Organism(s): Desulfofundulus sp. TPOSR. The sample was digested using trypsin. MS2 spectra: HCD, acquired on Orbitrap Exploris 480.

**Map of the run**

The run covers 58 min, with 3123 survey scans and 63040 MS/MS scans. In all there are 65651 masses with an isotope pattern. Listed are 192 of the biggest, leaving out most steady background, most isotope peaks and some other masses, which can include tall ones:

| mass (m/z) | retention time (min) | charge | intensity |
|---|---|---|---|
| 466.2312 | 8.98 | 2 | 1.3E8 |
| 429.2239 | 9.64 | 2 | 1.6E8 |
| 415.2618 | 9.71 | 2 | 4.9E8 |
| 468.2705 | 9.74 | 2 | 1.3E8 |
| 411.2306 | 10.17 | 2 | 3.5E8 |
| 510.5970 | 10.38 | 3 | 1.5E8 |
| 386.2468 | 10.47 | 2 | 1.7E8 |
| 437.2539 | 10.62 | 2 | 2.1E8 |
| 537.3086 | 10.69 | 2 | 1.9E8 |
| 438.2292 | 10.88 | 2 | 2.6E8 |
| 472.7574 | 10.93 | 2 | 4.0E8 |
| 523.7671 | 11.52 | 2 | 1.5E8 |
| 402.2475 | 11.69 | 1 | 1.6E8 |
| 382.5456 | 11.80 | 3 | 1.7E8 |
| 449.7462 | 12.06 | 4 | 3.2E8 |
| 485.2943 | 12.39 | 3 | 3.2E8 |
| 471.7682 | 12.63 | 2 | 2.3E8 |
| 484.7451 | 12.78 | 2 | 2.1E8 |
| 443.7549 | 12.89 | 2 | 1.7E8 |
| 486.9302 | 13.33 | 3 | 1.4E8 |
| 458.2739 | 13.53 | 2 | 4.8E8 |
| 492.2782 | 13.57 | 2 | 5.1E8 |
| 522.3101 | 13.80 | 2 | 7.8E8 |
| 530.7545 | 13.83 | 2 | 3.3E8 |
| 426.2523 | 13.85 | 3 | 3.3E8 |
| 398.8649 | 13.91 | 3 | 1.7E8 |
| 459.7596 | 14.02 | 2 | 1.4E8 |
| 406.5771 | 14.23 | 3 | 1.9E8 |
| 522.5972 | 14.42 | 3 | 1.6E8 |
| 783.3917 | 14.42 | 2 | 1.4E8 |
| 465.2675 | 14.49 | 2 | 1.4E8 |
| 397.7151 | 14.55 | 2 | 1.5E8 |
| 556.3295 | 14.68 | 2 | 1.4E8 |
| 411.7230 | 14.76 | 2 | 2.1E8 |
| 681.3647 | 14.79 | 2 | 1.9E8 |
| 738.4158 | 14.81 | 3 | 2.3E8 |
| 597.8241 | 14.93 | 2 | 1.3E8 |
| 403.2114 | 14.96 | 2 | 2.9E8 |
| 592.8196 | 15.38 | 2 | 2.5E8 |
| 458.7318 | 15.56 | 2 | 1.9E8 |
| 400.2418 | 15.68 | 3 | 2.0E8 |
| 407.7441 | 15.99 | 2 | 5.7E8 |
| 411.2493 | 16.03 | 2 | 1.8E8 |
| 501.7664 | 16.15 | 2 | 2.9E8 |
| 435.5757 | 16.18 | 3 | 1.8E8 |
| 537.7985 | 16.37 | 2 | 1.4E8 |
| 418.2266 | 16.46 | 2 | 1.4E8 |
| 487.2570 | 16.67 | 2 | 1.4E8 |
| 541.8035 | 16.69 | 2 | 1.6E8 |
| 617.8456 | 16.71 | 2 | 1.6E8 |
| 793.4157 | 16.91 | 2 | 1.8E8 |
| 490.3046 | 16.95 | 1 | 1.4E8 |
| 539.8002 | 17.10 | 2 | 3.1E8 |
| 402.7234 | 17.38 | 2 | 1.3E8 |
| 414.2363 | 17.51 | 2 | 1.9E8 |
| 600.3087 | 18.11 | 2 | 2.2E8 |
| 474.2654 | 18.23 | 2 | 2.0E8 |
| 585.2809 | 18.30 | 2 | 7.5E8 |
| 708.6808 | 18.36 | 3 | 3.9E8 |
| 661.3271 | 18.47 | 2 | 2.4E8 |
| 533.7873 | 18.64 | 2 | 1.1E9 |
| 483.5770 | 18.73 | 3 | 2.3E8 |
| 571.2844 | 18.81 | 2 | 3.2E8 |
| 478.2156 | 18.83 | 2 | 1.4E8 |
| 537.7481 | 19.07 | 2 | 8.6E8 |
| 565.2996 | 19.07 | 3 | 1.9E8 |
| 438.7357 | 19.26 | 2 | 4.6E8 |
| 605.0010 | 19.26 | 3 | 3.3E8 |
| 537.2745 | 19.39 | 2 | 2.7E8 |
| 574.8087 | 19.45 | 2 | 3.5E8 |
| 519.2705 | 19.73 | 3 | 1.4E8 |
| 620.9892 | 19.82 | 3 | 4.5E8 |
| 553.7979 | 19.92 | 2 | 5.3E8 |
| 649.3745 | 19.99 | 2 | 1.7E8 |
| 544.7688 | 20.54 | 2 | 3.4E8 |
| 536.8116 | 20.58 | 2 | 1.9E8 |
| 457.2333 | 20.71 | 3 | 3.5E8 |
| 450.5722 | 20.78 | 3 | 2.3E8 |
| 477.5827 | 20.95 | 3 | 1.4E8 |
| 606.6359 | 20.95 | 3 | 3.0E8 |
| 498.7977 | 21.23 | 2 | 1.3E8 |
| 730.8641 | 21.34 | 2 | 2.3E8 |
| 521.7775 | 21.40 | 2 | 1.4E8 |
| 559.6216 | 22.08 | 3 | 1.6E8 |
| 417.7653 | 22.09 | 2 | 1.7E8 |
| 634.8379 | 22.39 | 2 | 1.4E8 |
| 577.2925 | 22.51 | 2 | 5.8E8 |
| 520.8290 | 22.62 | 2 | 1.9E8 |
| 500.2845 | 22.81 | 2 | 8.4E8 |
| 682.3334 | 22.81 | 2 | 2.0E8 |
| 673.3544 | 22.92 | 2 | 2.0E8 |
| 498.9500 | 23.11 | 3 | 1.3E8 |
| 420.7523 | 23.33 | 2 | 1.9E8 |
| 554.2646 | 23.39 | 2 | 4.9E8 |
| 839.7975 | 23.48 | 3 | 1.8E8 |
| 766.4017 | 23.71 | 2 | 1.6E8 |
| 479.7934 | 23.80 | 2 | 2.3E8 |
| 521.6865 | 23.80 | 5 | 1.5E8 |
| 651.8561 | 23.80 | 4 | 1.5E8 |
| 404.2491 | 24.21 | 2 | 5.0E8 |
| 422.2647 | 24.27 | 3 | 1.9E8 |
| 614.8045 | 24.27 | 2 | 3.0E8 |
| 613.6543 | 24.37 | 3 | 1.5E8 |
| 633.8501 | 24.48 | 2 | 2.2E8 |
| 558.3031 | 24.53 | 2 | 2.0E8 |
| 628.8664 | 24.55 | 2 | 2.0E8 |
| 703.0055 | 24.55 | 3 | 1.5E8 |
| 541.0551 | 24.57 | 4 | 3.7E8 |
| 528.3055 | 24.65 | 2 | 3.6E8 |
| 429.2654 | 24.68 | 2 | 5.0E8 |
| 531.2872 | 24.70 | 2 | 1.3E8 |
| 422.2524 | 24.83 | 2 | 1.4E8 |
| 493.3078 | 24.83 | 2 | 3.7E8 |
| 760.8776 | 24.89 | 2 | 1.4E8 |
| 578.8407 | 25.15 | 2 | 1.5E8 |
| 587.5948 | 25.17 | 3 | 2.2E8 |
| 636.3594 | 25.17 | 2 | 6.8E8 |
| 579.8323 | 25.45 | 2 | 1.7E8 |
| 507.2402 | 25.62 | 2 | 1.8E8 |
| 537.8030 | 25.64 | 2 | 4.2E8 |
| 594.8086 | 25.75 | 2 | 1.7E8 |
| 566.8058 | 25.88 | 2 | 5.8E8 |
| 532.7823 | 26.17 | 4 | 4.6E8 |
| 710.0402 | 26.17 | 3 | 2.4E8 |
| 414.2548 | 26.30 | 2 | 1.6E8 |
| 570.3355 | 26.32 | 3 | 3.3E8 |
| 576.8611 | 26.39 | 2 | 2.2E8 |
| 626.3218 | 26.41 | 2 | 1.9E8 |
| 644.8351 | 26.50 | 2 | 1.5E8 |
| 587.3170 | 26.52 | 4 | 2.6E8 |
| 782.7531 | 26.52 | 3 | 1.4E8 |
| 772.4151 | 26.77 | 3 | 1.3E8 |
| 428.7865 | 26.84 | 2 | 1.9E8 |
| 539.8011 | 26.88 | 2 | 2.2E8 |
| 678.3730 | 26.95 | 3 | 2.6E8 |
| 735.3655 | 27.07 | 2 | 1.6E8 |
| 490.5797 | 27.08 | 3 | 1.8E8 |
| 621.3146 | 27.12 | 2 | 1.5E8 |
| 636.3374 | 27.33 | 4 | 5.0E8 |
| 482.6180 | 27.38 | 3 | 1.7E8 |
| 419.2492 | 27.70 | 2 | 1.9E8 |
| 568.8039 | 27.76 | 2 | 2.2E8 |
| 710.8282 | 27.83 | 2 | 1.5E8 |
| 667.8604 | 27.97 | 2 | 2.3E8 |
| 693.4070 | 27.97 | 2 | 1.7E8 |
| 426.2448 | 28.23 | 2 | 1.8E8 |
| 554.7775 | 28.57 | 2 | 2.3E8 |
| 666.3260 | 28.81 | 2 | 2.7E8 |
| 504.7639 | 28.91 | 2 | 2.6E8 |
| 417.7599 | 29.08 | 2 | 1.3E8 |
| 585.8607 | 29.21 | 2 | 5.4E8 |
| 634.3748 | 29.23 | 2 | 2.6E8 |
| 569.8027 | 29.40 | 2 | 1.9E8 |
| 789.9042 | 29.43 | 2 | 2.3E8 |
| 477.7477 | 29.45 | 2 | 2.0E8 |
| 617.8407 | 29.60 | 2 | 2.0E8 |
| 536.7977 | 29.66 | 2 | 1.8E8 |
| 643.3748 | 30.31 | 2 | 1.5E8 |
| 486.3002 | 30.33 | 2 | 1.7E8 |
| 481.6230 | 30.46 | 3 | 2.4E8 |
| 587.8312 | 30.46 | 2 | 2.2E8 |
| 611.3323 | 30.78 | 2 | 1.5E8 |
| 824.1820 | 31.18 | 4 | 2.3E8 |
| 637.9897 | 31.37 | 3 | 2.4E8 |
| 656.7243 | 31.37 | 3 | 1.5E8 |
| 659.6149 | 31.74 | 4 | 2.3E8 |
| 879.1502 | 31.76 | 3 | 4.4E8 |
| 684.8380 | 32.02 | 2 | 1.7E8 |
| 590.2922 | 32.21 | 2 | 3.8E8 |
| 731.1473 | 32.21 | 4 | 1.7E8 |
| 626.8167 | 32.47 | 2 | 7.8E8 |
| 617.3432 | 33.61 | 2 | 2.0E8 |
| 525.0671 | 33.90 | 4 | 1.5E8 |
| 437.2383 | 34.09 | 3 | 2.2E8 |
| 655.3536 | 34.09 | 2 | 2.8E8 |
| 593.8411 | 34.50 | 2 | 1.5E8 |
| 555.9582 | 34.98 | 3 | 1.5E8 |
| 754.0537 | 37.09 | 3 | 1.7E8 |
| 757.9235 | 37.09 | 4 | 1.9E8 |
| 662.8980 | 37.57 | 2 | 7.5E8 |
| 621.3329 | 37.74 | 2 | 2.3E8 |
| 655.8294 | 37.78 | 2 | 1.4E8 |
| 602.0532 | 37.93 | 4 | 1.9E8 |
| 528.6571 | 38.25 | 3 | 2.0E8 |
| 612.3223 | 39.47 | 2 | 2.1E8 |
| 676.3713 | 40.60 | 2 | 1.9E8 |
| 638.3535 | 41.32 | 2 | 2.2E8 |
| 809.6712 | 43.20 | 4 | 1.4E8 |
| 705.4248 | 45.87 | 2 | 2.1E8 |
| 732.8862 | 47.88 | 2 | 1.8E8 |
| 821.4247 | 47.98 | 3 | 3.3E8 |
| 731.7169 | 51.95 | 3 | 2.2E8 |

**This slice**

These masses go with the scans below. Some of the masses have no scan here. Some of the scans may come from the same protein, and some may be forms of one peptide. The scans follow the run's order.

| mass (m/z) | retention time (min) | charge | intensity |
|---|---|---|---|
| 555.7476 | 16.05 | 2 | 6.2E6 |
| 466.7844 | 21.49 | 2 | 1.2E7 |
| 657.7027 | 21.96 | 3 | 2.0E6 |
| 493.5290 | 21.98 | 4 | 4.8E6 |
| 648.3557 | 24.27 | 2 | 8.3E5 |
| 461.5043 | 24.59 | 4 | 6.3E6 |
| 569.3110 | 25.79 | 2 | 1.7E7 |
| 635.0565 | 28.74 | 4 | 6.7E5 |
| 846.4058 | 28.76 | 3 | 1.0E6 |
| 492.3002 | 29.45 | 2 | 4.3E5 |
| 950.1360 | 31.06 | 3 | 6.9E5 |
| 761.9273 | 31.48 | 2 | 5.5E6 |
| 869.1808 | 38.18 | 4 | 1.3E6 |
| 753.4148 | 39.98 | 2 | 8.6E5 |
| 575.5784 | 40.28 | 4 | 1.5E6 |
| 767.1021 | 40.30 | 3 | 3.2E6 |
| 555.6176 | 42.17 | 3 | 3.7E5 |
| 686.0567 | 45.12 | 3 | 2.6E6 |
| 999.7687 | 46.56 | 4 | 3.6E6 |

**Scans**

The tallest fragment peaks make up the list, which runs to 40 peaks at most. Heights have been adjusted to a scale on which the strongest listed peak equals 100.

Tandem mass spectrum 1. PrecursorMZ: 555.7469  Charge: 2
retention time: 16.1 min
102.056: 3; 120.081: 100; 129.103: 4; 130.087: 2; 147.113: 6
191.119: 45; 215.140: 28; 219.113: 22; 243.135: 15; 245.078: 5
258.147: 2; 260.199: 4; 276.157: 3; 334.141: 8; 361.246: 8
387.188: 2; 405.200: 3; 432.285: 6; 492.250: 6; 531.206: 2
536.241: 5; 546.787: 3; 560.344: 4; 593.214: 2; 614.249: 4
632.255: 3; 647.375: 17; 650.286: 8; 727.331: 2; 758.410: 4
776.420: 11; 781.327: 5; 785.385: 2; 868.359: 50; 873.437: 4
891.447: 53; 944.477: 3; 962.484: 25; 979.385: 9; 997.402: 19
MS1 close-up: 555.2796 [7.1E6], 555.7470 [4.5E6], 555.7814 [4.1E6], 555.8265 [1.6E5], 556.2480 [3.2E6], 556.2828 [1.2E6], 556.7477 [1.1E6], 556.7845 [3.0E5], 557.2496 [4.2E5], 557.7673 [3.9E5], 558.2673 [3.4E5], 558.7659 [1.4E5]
Assigned peaks: 147.11 [y_1 +K], 276.16 [y_2 +E], 405.20 [y_3 +E], 536.24 [y_4 +M], 650.29 [y_5 +N], 781.33 [y_6 +M], 868.36 [y_7 +S], 997.40 [y_8 +E], 243.14 [b_2 +IE], 129.10 [y_1-H2O], 130.09 [y_1-NH3], 258.15 [y_2-H2O], 387.19 [y_3-H2O], 979.39 [y_8-H2O], 215.14 [a_2], 102.06 [E immonium]
Candidate sequences: {"IESMNMEEK": 0.99}
Protein: Transcription termination/antitermination protein NusG (nusG, A0A1M6LZQ8, Desulfofundulus thermosubterraneus)

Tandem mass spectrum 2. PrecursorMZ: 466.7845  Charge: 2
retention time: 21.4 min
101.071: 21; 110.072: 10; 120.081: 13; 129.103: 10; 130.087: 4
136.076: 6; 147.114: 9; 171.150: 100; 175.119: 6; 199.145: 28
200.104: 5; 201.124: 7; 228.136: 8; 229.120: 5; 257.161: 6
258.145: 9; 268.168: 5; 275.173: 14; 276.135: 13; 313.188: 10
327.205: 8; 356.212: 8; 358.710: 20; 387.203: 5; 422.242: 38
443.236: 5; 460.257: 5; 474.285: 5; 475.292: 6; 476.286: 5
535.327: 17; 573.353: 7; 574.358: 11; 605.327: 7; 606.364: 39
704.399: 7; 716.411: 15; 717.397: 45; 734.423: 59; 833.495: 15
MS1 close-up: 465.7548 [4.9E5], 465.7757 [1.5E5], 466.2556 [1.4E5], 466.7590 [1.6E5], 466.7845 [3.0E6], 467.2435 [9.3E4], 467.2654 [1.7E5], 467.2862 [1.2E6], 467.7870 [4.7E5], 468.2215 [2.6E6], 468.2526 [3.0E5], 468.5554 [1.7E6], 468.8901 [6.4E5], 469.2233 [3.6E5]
Assigned peaks: 147.11 [y_1 +K], 275.17 [y_2 +Q], 422.24 [y_3 +F], 535.33 [y_4 +I], 268.17 [y_4^2+], 606.36 [y_5 +A], 734.42 [y_6 +Q], 833.50 [y_7 +V], 199.15 [b_2 +VV], 327.21 [b_3 +Q], 129.10 [y_1-H2O], 130.09 [y_1-NH3], 257.16 [y_2-H2O], 258.15 [y_2-NH3], 717.40 [y_6-NH3], 171.15 [a_2], 200.10 [internal QA], 228.14 [internal VQ], 276.14 [internal FQ], 313.19 [internal QAI], 460.26 [internal QAIF], 101.07 [Q immonium], 120.08 [F immonium]
Candidate sequences: {"VVQAIFQK": 0.99}
Protein: Methionine--tRNA ligase (metG, A0A1M6HVC8, Desulfofundulus thermosubterraneus)

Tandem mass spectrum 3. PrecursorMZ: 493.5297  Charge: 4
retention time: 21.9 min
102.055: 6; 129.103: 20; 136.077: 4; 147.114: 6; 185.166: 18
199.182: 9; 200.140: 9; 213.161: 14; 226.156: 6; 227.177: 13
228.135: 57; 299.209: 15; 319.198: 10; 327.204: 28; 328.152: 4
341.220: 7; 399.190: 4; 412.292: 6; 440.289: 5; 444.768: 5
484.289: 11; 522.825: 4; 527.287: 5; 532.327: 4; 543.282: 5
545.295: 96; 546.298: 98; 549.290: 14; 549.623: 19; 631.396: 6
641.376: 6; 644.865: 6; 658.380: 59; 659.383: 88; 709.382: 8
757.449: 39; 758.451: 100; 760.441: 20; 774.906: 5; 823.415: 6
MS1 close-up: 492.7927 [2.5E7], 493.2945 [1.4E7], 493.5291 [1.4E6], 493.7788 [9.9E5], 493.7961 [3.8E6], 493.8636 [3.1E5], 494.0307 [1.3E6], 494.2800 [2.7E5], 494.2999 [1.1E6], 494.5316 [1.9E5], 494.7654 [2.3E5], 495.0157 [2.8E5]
Assigned peaks: 147.11 [y_1 +K], 522.83 [y_9^2+], 644.87 [y_11^2+ +DE], 709.38 [y_12^2+ +E], 774.91 [y_13^2+ +M], 823.42 [y_14^2+ +P], 549.29 [y_14^3+], 227.18 [b_2 +IL], 129.10 [y_1-H2O], 199.18 [a_2], 102.06 [E immonium], 549.62 [y_14^3+ isotope]
Candidate sequences: {"ILVPMEDEVEIKDGKKK": 0.90}
Protein: Transcription termination/antitermination protein NusG (nusG, A0A1M6LZQ8, Desulfofundulus thermosubterraneus)
Likely also present: GGIVLPETAK, 2+, precursor 492.79. Ions: 228.14 [b_3], 319.20 [y_3], 327.20 [b_4], 440.29 [b_5], 545.30 [y_5], 658.38 [y_6], 757.45 [y_7]

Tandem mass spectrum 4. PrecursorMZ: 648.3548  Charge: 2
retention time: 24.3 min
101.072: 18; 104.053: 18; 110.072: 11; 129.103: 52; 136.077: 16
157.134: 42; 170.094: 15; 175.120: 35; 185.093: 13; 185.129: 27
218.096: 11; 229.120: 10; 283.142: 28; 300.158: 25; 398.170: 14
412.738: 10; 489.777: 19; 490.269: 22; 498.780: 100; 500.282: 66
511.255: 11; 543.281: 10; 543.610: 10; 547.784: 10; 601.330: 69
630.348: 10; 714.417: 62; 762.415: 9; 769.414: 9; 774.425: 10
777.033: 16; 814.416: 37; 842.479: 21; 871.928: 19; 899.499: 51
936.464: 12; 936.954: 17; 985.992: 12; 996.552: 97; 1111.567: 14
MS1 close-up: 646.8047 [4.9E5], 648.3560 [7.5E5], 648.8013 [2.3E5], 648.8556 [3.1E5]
Assigned peaks: 175.12 [y_1 +R], 500.28 [y_4 +PVE], 601.33 [y_5 +T], 714.42 [y_6 +L], 842.48 [y_7 +Q], 899.50 [y_8 +G], 996.55 [y_9 +P], 498.78 [y_9^2+], 1111.57 [y_10 +D], 185.13 [b_2 +AL], 300.16 [b_3 +D], 412.74 [y_7-H2O^2+], 489.78 [y_9-H2O^2+], 490.27 [y_9-NH3^2+], 547.78 [y_10-NH3^2+], 157.13 [a_2], 229.12 [internal LD], 283.14 [internal PGQ], 398.17 [internal DPGQ], 101.07 [Q immonium]
Candidate sequences: {"ALDPGQLTPVER": 0.99}
Protein: Site-specific DNA-methyltransferase (adenine-specific) (SAMN02745219_03023, A0A1M6L0U3, Desulfofundulus thermosubterraneus)

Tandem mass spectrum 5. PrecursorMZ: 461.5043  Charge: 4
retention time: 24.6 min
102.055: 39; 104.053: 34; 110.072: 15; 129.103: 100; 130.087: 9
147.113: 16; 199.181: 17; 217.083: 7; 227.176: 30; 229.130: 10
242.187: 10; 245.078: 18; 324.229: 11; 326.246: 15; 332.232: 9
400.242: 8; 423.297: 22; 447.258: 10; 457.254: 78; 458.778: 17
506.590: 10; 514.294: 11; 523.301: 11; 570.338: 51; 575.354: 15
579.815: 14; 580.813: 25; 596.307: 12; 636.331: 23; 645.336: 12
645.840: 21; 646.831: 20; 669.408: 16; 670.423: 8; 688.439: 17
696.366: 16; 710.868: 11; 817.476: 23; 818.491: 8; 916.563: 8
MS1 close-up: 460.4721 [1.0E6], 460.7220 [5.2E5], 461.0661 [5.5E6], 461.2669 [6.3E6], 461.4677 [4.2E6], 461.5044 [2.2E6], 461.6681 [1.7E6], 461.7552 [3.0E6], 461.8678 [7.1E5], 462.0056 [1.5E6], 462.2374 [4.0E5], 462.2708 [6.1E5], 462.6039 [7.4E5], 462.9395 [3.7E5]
Relative to scan 3, this peptide measures about 128.10 Da lighter. Shared peaks include that scan's b_2 and y_1. Shifted by that mass, divided by the ion's charge: that scan's y_9^2+ to 458.78 (y_8^2+ here), y_11^2+ to 580.81 (y_10^2+ here), y_12^2+ to 645.34 (y_11^2+ here), y_14^3+ to 506.59 (y_13^3+ here).
Assigned peaks: 147.11 [y_1 +K], 332.23 [y_3 +GK], 447.26 [y_4 +D], 575.35 [y_5 +K], 688.44 [y_6 +I], 817.48 [y_7 +E], 458.78 [y_8^2+ +V], 523.30 [y_9^2+ +E], 580.81 [y_10^2+ +D], 645.34 [y_11^2+ +E], 506.59 [y_13^3+ +PM], 227.18 [b_2 +IL], 326.25 [b_3 +V], 423.30 [b_4 +P], 129.10 [y_1-H2O], 130.09 [y_1-NH3], 670.42 [y_6-H2O], 400.24 [y_7-H2O^2+], 514.29 [y_9-H2O^2+], 636.33 [y_11-H2O^2+], 199.18 [a_2], 217.08 [internal ED-CO], 242.19 [internal IK], 245.08 [internal ED], 102.06 [E immonium], 104.05 [M immonium]
Candidate sequences: {"ILVPMEDEVEIKDGKK": 0.99}
Protein: Transcription termination/antitermination protein NusG (nusG, A0A1M6LZQ8, Desulfofundulus thermosubterraneus)

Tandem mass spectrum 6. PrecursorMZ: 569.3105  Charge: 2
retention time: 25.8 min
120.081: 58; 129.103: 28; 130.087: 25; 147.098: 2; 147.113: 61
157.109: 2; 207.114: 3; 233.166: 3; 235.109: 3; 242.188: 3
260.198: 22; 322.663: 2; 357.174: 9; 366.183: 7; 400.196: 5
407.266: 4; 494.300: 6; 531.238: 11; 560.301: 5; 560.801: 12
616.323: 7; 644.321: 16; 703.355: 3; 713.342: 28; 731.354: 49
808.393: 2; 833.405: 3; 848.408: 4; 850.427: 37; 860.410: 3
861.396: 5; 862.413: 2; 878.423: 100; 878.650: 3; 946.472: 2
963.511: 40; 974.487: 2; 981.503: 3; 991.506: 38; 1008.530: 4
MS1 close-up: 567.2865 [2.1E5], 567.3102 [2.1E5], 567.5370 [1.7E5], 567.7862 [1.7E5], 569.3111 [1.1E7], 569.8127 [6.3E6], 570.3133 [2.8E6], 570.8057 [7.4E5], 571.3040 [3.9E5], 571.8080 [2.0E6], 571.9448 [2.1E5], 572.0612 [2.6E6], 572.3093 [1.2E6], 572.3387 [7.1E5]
Assigned peaks: 147.11 [y_1 +K], 260.20 [y_2 +I], 407.27 [y_3 +F], 494.30 [y_4 +S], 981.50 [y_8], 400.20 [b_3 +RNE], 531.24 [b_4 +M], 644.32 [b_5 +I], 322.66 [b_5^2+], 731.35 [b_6 +S], 366.18 [b_6^2+], 878.42 [b_7 +F], 991.51 [b_8 +I], 129.10 [y_1-H2O], 130.09 [y_1-NH3], 242.19 [y_2-H2O], 713.34 [b_6-H2O], 357.17 [b_6-H2O^2+], 860.41 [b_7-H2O], 861.40 [b_7-NH3], 974.49 [b_8-NH3], 616.32 [a_5], 703.36 [a_6], 850.43 [a_7], 963.51 [a_8], 560.30 [prec-H2O^2+], 560.80 [prec-NH3^2+], 207.11 [internal SF-CO], 235.11 [internal SF], 120.08 [F immonium]
Candidate sequences: {"RNEMISFIK": 0.99}
Protein: Methionine--tRNA ligase (metG, A0A1M6HVC8, Desulfofundulus thermosubterraneus)

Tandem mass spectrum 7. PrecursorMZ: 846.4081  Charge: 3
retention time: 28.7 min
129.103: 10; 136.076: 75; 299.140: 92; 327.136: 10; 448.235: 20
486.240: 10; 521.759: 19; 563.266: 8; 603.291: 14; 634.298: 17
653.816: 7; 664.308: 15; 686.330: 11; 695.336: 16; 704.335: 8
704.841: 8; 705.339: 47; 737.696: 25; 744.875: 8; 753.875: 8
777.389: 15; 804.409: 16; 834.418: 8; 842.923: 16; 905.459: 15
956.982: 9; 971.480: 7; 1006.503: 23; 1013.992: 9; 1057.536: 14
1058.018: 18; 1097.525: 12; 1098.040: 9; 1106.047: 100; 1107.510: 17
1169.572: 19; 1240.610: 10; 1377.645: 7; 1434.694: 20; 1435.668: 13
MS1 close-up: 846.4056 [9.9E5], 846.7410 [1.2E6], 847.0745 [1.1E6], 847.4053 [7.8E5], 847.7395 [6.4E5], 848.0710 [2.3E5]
Assigned peaks: 448.24 [y_4], 563.27 [y_5 +D], 634.30 [y_6 +A], 705.34 [y_7 +A], 804.41 [y_8 +V], 905.46 [y_9 +T], 1006.50 [y_10 +T], 1169.57 [y_11 +Y], 1240.61 [y_12 +A], 1377.65 [y_13 +H], 1434.69 [y_14 +G], 842.92 [y_16^2+ +HI], 1013.99 [y_19^2+ +DNL], 1106.05 [y_21^2+ +PS], 737.70 [y_21^3+], 327.14 [b_2 +YY], 834.42 [y_16-NH3^2+], 1097.53 [y_21-NH3^2+], 299.14 [a_2], 664.31 [internal PSDNLH], 136.08 [Y immonium]
Candidate sequences: {"YYPSDNLHIGHAYTTVAADAMAR": 0.99}
Protein: Methionine--tRNA ligase (metG, A0A1M6HVC8, Desulfofundulus thermosubterraneus)

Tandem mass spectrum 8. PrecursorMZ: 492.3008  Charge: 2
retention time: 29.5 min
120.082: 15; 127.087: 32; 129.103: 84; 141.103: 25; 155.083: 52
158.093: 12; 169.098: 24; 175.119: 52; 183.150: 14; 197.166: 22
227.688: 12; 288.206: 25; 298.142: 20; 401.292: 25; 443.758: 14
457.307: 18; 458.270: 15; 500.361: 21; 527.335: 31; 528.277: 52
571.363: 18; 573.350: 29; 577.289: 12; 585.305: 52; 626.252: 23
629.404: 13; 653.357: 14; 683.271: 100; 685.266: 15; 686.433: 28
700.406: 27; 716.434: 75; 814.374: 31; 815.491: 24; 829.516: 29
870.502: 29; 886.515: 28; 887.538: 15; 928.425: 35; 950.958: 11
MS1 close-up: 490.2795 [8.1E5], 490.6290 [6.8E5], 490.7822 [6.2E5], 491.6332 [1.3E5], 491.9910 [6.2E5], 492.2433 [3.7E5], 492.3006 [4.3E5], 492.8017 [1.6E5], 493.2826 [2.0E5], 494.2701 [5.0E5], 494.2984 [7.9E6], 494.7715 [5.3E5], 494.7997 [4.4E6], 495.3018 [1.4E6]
Assigned peaks: 175.12 [y_1 +R], 288.21 [y_2 +I], 500.36 [y_4 +LV], 629.40 [y_5 +E], 716.43 [y_6 +S], 829.52 [y_7 +I], 155.08 [b_2 +GP], 158.09 [y_1-NH3], 127.09 [a_2]
Candidate sequences: {"GPISELVIR": 0.95}
Protein: Site-specific DNA-methyltransferase (adenine-specific) (SAMN02745219_03023, A0A1M6L0U3, Desulfofundulus thermosubterraneus)

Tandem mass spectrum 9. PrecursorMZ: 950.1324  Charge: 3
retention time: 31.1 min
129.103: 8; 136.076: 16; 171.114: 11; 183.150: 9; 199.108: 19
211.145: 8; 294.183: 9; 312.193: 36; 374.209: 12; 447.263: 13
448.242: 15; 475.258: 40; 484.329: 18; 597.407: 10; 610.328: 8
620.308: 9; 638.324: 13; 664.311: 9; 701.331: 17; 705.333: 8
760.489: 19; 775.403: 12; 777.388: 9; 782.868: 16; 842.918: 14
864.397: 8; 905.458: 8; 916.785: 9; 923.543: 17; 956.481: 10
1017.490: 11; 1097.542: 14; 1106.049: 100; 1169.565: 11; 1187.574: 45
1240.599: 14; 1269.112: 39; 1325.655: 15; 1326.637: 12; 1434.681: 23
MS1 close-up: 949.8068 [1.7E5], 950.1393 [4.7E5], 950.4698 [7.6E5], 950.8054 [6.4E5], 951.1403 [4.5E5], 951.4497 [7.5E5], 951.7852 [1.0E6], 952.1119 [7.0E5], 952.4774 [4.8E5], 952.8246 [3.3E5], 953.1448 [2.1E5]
Against scan 7, this peptide measures about 311.17 Da heavier. Shared peaks include that scan's y_4, y_7, y_9, y_11, y_12, y_14, y_16^2+ and y_21^2+. Moved by the same mass: scan 7's b_2 to 638.32 (b_5 here).
Assigned peaks: 448.24 [y_4], 705.33 [y_7 +AAD], 905.46 [y_9 +TV], 1169.57 [y_11 +YT], 1240.60 [y_12 +A], 1434.68 [y_14 +GH], 842.92 [y_16^2+ +HI], 956.48 [y_18^2+ +NL], 1106.05 [y_21^2+ +PSD], 1187.57 [y_22^2+ +Y], 1269.11 [y_23^2+ +Y], 1325.66 [y_24^2+ +I], 199.11 [b_2 +TP], 312.19 [b_3 +I], 475.26 [b_4 +Y], 638.32 [b_5 +Y], 1097.54 [y_21-NH3^2+], 294.18 [b_3-H2O], 620.31 [b_5-H2O], 171.11 [a_2], 447.26 [a_4], 610.33 [a_5], 183.15 [internal PI-CO], 211.15 [internal PI], 374.21 [internal PIY], 664.31 [internal PSDNLH], 136.08 [Y immonium]
Candidate sequences: {"TPIYYPSDNLHIGHAYTTVAADAMAR": 0.90}
Protein: Methionine--tRNA ligase (metG, A0A1M6HVC8, Desulfofundulus thermosubterraneus)

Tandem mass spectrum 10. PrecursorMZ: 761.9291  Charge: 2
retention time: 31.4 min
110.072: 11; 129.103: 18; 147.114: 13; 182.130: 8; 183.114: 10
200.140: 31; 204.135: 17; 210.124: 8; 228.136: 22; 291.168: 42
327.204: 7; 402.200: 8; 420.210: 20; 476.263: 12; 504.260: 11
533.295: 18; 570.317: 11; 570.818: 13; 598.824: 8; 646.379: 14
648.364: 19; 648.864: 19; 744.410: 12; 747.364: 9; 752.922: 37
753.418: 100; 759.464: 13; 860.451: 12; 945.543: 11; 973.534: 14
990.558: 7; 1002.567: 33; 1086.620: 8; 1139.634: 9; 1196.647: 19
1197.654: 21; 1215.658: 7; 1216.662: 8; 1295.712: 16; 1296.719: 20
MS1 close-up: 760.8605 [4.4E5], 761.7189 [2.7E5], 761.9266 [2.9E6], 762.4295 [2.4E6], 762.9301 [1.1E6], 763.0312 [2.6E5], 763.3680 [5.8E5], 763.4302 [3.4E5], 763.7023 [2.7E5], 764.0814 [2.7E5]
Assigned peaks: 147.11 [y_1 +K], 204.14 [y_2 +G], 291.17 [y_3 +S], 420.21 [y_4 +E], 533.30 [y_5 +L], 646.38 [y_6 +L], 759.46 [y_7 +L], 945.54 [y_8 +W], 1002.57 [y_9 +G], 1139.63 [y_10 +H], 570.32 [y_10^2+], 1196.65 [y_11 +G], 598.82 [y_11^2+], 1295.71 [y_12 +V], 648.36 [y_12^2+], 228.14 [b_2 +QV], 327.20 [b_3 +V], 990.56 [b_9], 129.10 [y_1-H2O], 402.20 [y_4-H2O], 210.12 [b_2-H2O], 504.26 [b_5-NH3], 747.36 [b_7-NH3], 860.45 [b_8-NH3], 973.53 [b_9-NH3], 1086.62 [b_10-NH3], 1215.66 [b_11-NH3], 200.14 [a_2], 752.92 [prec-H2O^2+], 753.42 [prec-NH3^2+], 110.07 [H immonium], 570.82 [y_10^2+ isotope], 648.86 [y_12^2+ isotope], 1197.65 [y_11 isotope], 1216.66 [b_11-NH3 isotope], 1296.72 [y_12 isotope]
Candidate sequences: {"QVVGHGWLLLESGK": 0.99}
Protein: Methionine--tRNA ligase (metG, A0A1M6HVC8, Desulfofundulus thermosubterraneus)

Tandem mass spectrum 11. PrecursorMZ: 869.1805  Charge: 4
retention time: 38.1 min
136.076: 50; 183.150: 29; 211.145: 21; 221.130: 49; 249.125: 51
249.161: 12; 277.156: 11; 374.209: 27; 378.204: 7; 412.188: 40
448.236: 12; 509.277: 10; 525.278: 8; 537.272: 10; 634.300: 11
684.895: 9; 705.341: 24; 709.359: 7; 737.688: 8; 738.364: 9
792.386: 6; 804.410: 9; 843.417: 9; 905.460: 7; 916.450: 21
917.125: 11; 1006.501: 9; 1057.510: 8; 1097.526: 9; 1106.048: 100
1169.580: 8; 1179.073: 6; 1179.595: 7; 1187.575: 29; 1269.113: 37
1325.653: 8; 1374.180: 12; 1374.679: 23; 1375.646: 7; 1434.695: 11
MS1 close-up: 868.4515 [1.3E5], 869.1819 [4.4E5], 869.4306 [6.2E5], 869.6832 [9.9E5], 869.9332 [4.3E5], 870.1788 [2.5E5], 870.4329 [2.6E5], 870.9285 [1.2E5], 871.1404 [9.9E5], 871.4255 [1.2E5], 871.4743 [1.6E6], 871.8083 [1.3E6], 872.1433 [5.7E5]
Against scan 9, the neutral mass is about 625.32 Da heavier. Shared peaks include that scan's y_7, y_9, y_11, y_14, y_21^2+, y_22^2+, y_23^2+ and y_24^2+.
Assigned peaks: 448.24 [y_4], 634.30 [y_6 +AD], 705.34 [y_7 +A], 804.41 [y_8 +V], 905.46 [y_9 +T], 1006.50 [y_10 +T], 1169.58 [y_11 +Y], 1434.70 [y_14 +GHA], 1057.51 [y_20^2+], 1106.05 [y_21^2+ +P], 737.69 [y_21^3+], 1187.58 [y_22^2+ +Y], 1269.11 [y_23^2+ +Y], 1325.65 [y_24^2+ +I], 1374.18 [y_25^2+ +P], 916.45 [y_25^3+], 249.13 [b_2 +TF], 412.19 [b_3 +Y], 525.28 [b_4 +I], 1097.53 [y_21-NH3^2+], 1179.07 [y_22-NH3^2+], 709.36 [b_6-H2O], 221.13 [a_2], 183.15 [internal PI-CO], 211.15 [internal PI], 249.16 [internal YI-CO], 277.16 [internal YI], 374.21 [internal PIY], 378.20 [internal YIT], 537.27 [internal PIYY], 136.08 [Y immonium], 1374.68 [y_25^2+ isotope]
Candidate sequences: {"TFYITTPIYYPSDNLHIGHAYTTVAADAMAR": 0.99}
Protein: Methionine--tRNA ligase (metG, A0A1M6HVC8, Desulfofundulus thermosubterraneus)

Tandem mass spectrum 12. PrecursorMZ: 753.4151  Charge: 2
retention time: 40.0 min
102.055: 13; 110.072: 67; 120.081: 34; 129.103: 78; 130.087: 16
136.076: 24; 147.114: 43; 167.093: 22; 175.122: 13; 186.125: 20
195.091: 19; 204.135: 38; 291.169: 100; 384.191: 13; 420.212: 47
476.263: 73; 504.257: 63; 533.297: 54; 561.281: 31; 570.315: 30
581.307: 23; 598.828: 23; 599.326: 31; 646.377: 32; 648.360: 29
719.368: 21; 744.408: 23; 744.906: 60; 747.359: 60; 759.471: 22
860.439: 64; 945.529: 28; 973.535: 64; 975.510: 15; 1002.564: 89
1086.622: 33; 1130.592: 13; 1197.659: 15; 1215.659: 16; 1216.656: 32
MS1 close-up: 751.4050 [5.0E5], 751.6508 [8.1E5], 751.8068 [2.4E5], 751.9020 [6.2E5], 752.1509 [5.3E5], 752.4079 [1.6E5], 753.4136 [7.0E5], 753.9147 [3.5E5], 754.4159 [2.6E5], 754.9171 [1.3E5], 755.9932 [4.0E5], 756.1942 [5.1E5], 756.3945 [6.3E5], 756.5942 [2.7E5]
Relative to scan 10, this peptide measures about 17.03 Da lighter. Recurring here: that scan's y_5, y_6, y_7, y_8, y_9, y_10^2+, y_11^2+ and y_12^2+. Shifted by that mass: scan 10's b_9 to 973.54.
Assigned peaks: 147.11 [y_1 +K], 204.14 [y_2 +G], 291.17 [y_3 +S], 420.21 [y_4 +E], 533.30 [y_5 +L], 646.38 [y_6 +L], 759.47 [y_7 +L], 945.53 [y_8 +W], 1002.56 [y_9 +G], 570.32 [y_10^2+ +H], 598.83 [y_11^2+ +G], 648.36 [y_12^2+ +V], 504.26 [b_5], 561.28 [b_6 +G], 747.36 [b_7 +W], 860.44 [b_8 +L], 973.54 [b_9 +L], 1086.62 [b_10 +L], 1215.66 [b_11 +E], 129.10 [y_1-H2O], 130.09 [y_1-NH3], 186.13 [y_2-H2O], 1197.66 [b_11-H2O], 599.33 [b_11-H2O^2+], 476.26 [a_5], 719.37 [a_7], 744.41 [prec-H2O^2+], 744.91 [prec-NH3^2+], 167.09 [internal GH-CO], 195.09 [internal GH], 102.06 [E immonium], 110.07 [H immonium]
Candidate sequences: {"(pyro)-QVVGHGWLLLESGK": 0.99}
Protein: Methionine--tRNA ligase (metG, A0A1M6HVC8, Desulfofundulus thermosubterraneus)

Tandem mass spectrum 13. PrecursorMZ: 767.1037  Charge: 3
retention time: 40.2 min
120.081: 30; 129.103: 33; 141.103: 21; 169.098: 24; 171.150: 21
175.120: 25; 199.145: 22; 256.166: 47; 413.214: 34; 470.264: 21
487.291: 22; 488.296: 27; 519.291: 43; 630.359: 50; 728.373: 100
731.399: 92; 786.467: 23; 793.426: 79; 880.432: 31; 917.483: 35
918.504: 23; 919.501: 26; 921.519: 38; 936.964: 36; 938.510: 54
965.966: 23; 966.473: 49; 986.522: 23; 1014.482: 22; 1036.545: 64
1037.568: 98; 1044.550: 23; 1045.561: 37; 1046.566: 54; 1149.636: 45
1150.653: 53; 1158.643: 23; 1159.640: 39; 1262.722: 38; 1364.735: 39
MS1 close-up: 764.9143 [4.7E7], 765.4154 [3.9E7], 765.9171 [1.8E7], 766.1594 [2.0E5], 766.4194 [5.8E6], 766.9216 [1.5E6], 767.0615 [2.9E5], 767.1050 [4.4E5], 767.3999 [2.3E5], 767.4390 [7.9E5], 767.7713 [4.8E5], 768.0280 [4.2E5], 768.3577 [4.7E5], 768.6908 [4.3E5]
Assigned peaks: 175.12 [y_1 +R], 630.36 [y_6], 793.43 [y_7 +Y], 921.52 [y_8 +K], 1036.55 [y_9 +D], 1149.64 [y_10 +I], 1262.72 [y_11 +L], 786.47 [y_14^2+ +PLV], 728.37 [b_7], 413.21 [b_8^2+ +P], 938.51 [b_9 +L], 1037.57 [b_10 +V], 519.29 [b_10^2+], 1150.65 [b_11 +L], 171.15 [internal VV-CO], 199.15 [internal VV]
Candidate sequences: {"SRGNVVDPLVLIDKYGVDAIR": 0.99}
Protein: a variant or close relative of Methionine--tRNA ligase (metG, A0A1M6HVC8, Desulfofundulus thermosubterraneus)

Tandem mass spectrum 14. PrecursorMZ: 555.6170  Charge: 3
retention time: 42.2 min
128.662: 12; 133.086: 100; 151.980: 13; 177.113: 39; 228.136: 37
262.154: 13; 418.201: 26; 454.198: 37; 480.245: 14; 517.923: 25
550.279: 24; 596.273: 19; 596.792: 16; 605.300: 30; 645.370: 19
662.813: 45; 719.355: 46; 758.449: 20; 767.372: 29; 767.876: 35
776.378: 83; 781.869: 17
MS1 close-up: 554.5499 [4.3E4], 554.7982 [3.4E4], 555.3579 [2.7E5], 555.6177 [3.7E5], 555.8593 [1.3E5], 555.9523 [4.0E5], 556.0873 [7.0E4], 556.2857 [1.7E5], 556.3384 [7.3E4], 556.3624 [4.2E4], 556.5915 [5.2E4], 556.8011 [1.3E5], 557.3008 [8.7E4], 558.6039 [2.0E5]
Assigned peaks: 262.15 [y_2 +SR], 645.37 [y_6], 758.45 [y_7 +L], 605.30 [y_11^2+], 662.81 [y_12^2+ +D], 719.36 [y_13^2+ +I], 776.38 [y_14^2+ +N], 517.92 [y_14^3+], 228.14 [b_2 +IN], 596.79 [y_11-NH3^2+], 767.37 [y_14-H2O^2+], 767.88 [y_14-H2O^2+ isotope]
Candidate sequences: {"INIDLANDLGNLVSR and a calcium ion in place of two protons (+37.947 Da), position not fixed by the fragments": 0.90}
Protein: Methionine--tRNA ligase (metG, A0A1M6HVC8, Desulfofundulus thermosubterraneus)

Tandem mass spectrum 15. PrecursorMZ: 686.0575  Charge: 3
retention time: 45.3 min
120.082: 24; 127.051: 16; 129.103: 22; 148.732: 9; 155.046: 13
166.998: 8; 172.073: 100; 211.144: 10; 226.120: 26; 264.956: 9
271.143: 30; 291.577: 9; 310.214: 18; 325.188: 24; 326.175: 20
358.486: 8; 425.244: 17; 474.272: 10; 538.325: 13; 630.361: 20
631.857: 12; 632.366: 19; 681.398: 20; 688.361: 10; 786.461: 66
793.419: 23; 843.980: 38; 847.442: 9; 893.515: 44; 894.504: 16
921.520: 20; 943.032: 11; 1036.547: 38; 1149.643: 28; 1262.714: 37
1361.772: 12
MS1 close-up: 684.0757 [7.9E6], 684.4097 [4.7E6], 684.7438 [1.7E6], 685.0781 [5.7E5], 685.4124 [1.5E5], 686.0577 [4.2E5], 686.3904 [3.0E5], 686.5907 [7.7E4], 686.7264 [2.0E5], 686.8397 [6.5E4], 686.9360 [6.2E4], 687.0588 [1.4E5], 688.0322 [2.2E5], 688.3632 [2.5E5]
Against scan 13, the neutral mass is about 243.14 Da lighter. Shared peaks include that scan's y_6, y_7, y_8, y_9, y_10, y_11 and y_14^2+.
Assigned peaks: 474.27 [y_4], 630.36 [y_6 +GV], 793.42 [y_7 +Y], 921.52 [y_8 +K], 1036.55 [y_9 +D], 1149.64 [y_10 +I], 1262.71 [y_11 +L], 631.86 [y_11^2+], 1361.77 [y_12 +V], 681.40 [y_12^2+], 786.46 [y_14^2+ +PL], 843.98 [y_15^2+ +D], 893.52 [y_16^2+ +V], 943.03 [y_17^2+ +V], 172.07 [b_2 +GN], 271.14 [b_3 +V], 632.37 [b_12^2+], 155.05 [b_2-NH3], 211.14 [internal PL], 310.21 [internal PLV], 326.18 [internal DPL], 425.24 [internal VDPL]
Candidate sequences: {"GNVVDPLVLIDKYGVDAIR": 0.99}
Protein: Methionine--tRNA ligase (metG, A0A1M6HVC8, Desulfofundulus thermosubterraneus)

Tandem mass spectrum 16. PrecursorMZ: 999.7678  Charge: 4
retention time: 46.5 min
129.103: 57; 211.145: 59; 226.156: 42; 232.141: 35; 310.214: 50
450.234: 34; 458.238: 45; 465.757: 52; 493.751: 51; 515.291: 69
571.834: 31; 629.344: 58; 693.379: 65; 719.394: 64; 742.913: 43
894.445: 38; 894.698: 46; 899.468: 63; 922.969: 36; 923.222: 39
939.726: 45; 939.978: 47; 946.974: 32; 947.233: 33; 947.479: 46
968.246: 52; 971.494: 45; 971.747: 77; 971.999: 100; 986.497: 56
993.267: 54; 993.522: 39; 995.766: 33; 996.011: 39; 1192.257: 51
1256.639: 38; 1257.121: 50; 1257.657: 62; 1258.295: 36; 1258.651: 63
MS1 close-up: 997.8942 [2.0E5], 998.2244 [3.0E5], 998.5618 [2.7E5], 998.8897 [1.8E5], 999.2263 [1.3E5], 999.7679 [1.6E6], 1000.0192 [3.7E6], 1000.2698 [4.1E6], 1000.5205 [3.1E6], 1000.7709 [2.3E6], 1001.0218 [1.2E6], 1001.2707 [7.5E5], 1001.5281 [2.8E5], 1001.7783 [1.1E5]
Assigned peaks: 465.76 [y_7^2+], 515.29 [y_8^2+ +V], 899.47 [b_9]
Candidate sequences: {"YSGGVLPQPGSVEGVDRELIELAEQTPAAVEELIDRR as its M+3 isotope": 0.25, "YSGGVLPQPGSVEGVDRELIELAEQ(deam)TPAAVEELIDRR as its M+2 isotope": 0.25, "YSGGVLPQ(deam)PGSVEGVDRELIELAEQTPAAVEELIDRR as its M+2 isotope": 0.05, "something else": 0.45}
Protein: Methionine--tRNA ligase (metG, A0A1M6HVC8, Desulfofundulus thermosubterraneus), if the peptide is right

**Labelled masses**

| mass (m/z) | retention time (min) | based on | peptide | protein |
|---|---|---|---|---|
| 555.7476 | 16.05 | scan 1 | IESMNMEEK | nusG |
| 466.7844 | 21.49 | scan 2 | VVQAIFQK | metG |
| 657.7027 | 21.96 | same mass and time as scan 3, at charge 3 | ILVPMEDEVEIKDGKKK | nusG |
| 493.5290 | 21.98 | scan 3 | ILVPMEDEVEIKDGKKK | nusG |
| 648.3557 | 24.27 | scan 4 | ALDPGQLTPVER | Site-specific DNA-methyltransferase (adenine-specific) (A0A1M6L0U3) |
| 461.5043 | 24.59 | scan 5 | ILVPMEDEVEIKDGKK | nusG |
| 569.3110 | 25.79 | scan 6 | RNEMISFIK | metG |
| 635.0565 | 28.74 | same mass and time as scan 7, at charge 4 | YYPSDNLHIGHAYTTVAADAMAR | metG |
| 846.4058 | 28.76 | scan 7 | YYPSDNLHIGHAYTTVAADAMAR | metG |
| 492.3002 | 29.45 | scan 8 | GPISELVIR | Site-specific DNA-methyltransferase (adenine-specific) (A0A1M6L0U3) |
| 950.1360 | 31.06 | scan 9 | TPIYYPSDNLHIGHAYTTVAADAMAR | metG |
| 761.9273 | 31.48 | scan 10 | QVVGHGWLLLESGK | metG |
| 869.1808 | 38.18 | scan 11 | TFYITTPIYYPSDNLHIGHAYTTVAADAMAR | metG |
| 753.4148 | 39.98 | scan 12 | (pyro)-QVVGHGWLLLESGK | metG |
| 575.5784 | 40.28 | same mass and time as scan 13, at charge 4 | SRGNVVDPLVLIDKYGVDAIR | a variant or close relative of metG |
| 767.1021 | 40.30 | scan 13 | SRGNVVDPLVLIDKYGVDAIR | a variant or close relative of metG |
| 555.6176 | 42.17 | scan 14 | INIDLANDLGNLVSR + a calcium ion in place of two protons (+37.947 Da) (site open) | metG |
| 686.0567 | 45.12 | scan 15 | GNVVDPLVLIDKYGVDAIR | metG |
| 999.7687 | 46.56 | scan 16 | YSGGVLPQPGSVEGVDRELIELAEQTPAAVEELIDRR as its M+3 isotope (only a guess) | metG, if the peptide is right |

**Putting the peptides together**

- Scans 1, 3 and 5: 3 peptides of Transcription termination/antitermination protein NusG (nusG, A0A1M6LZQ8, Desulfofundulus thermosubterraneus). These scans cover residues 30-38 and 42-58 of its 178 residues.
- Scans 2, 6, 7, 9, 10, 11, 12, 13, 14 and 15: 9 peptides of Methionine--tRNA ligase (metG, A0A1M6HVC8, Desulfofundulus thermosubterraneus) or of its close relatives. Scan 16 may belong here too.
- Scans 4 and 8: 2 peptides of Site-specific DNA-methyltransferase (adenine-specific) (SAMN02745219_03023, A0A1M6L0U3, Desulfofundulus thermosubterraneus). These scans cover residues 104-115 and 268-276 of its 279 residues.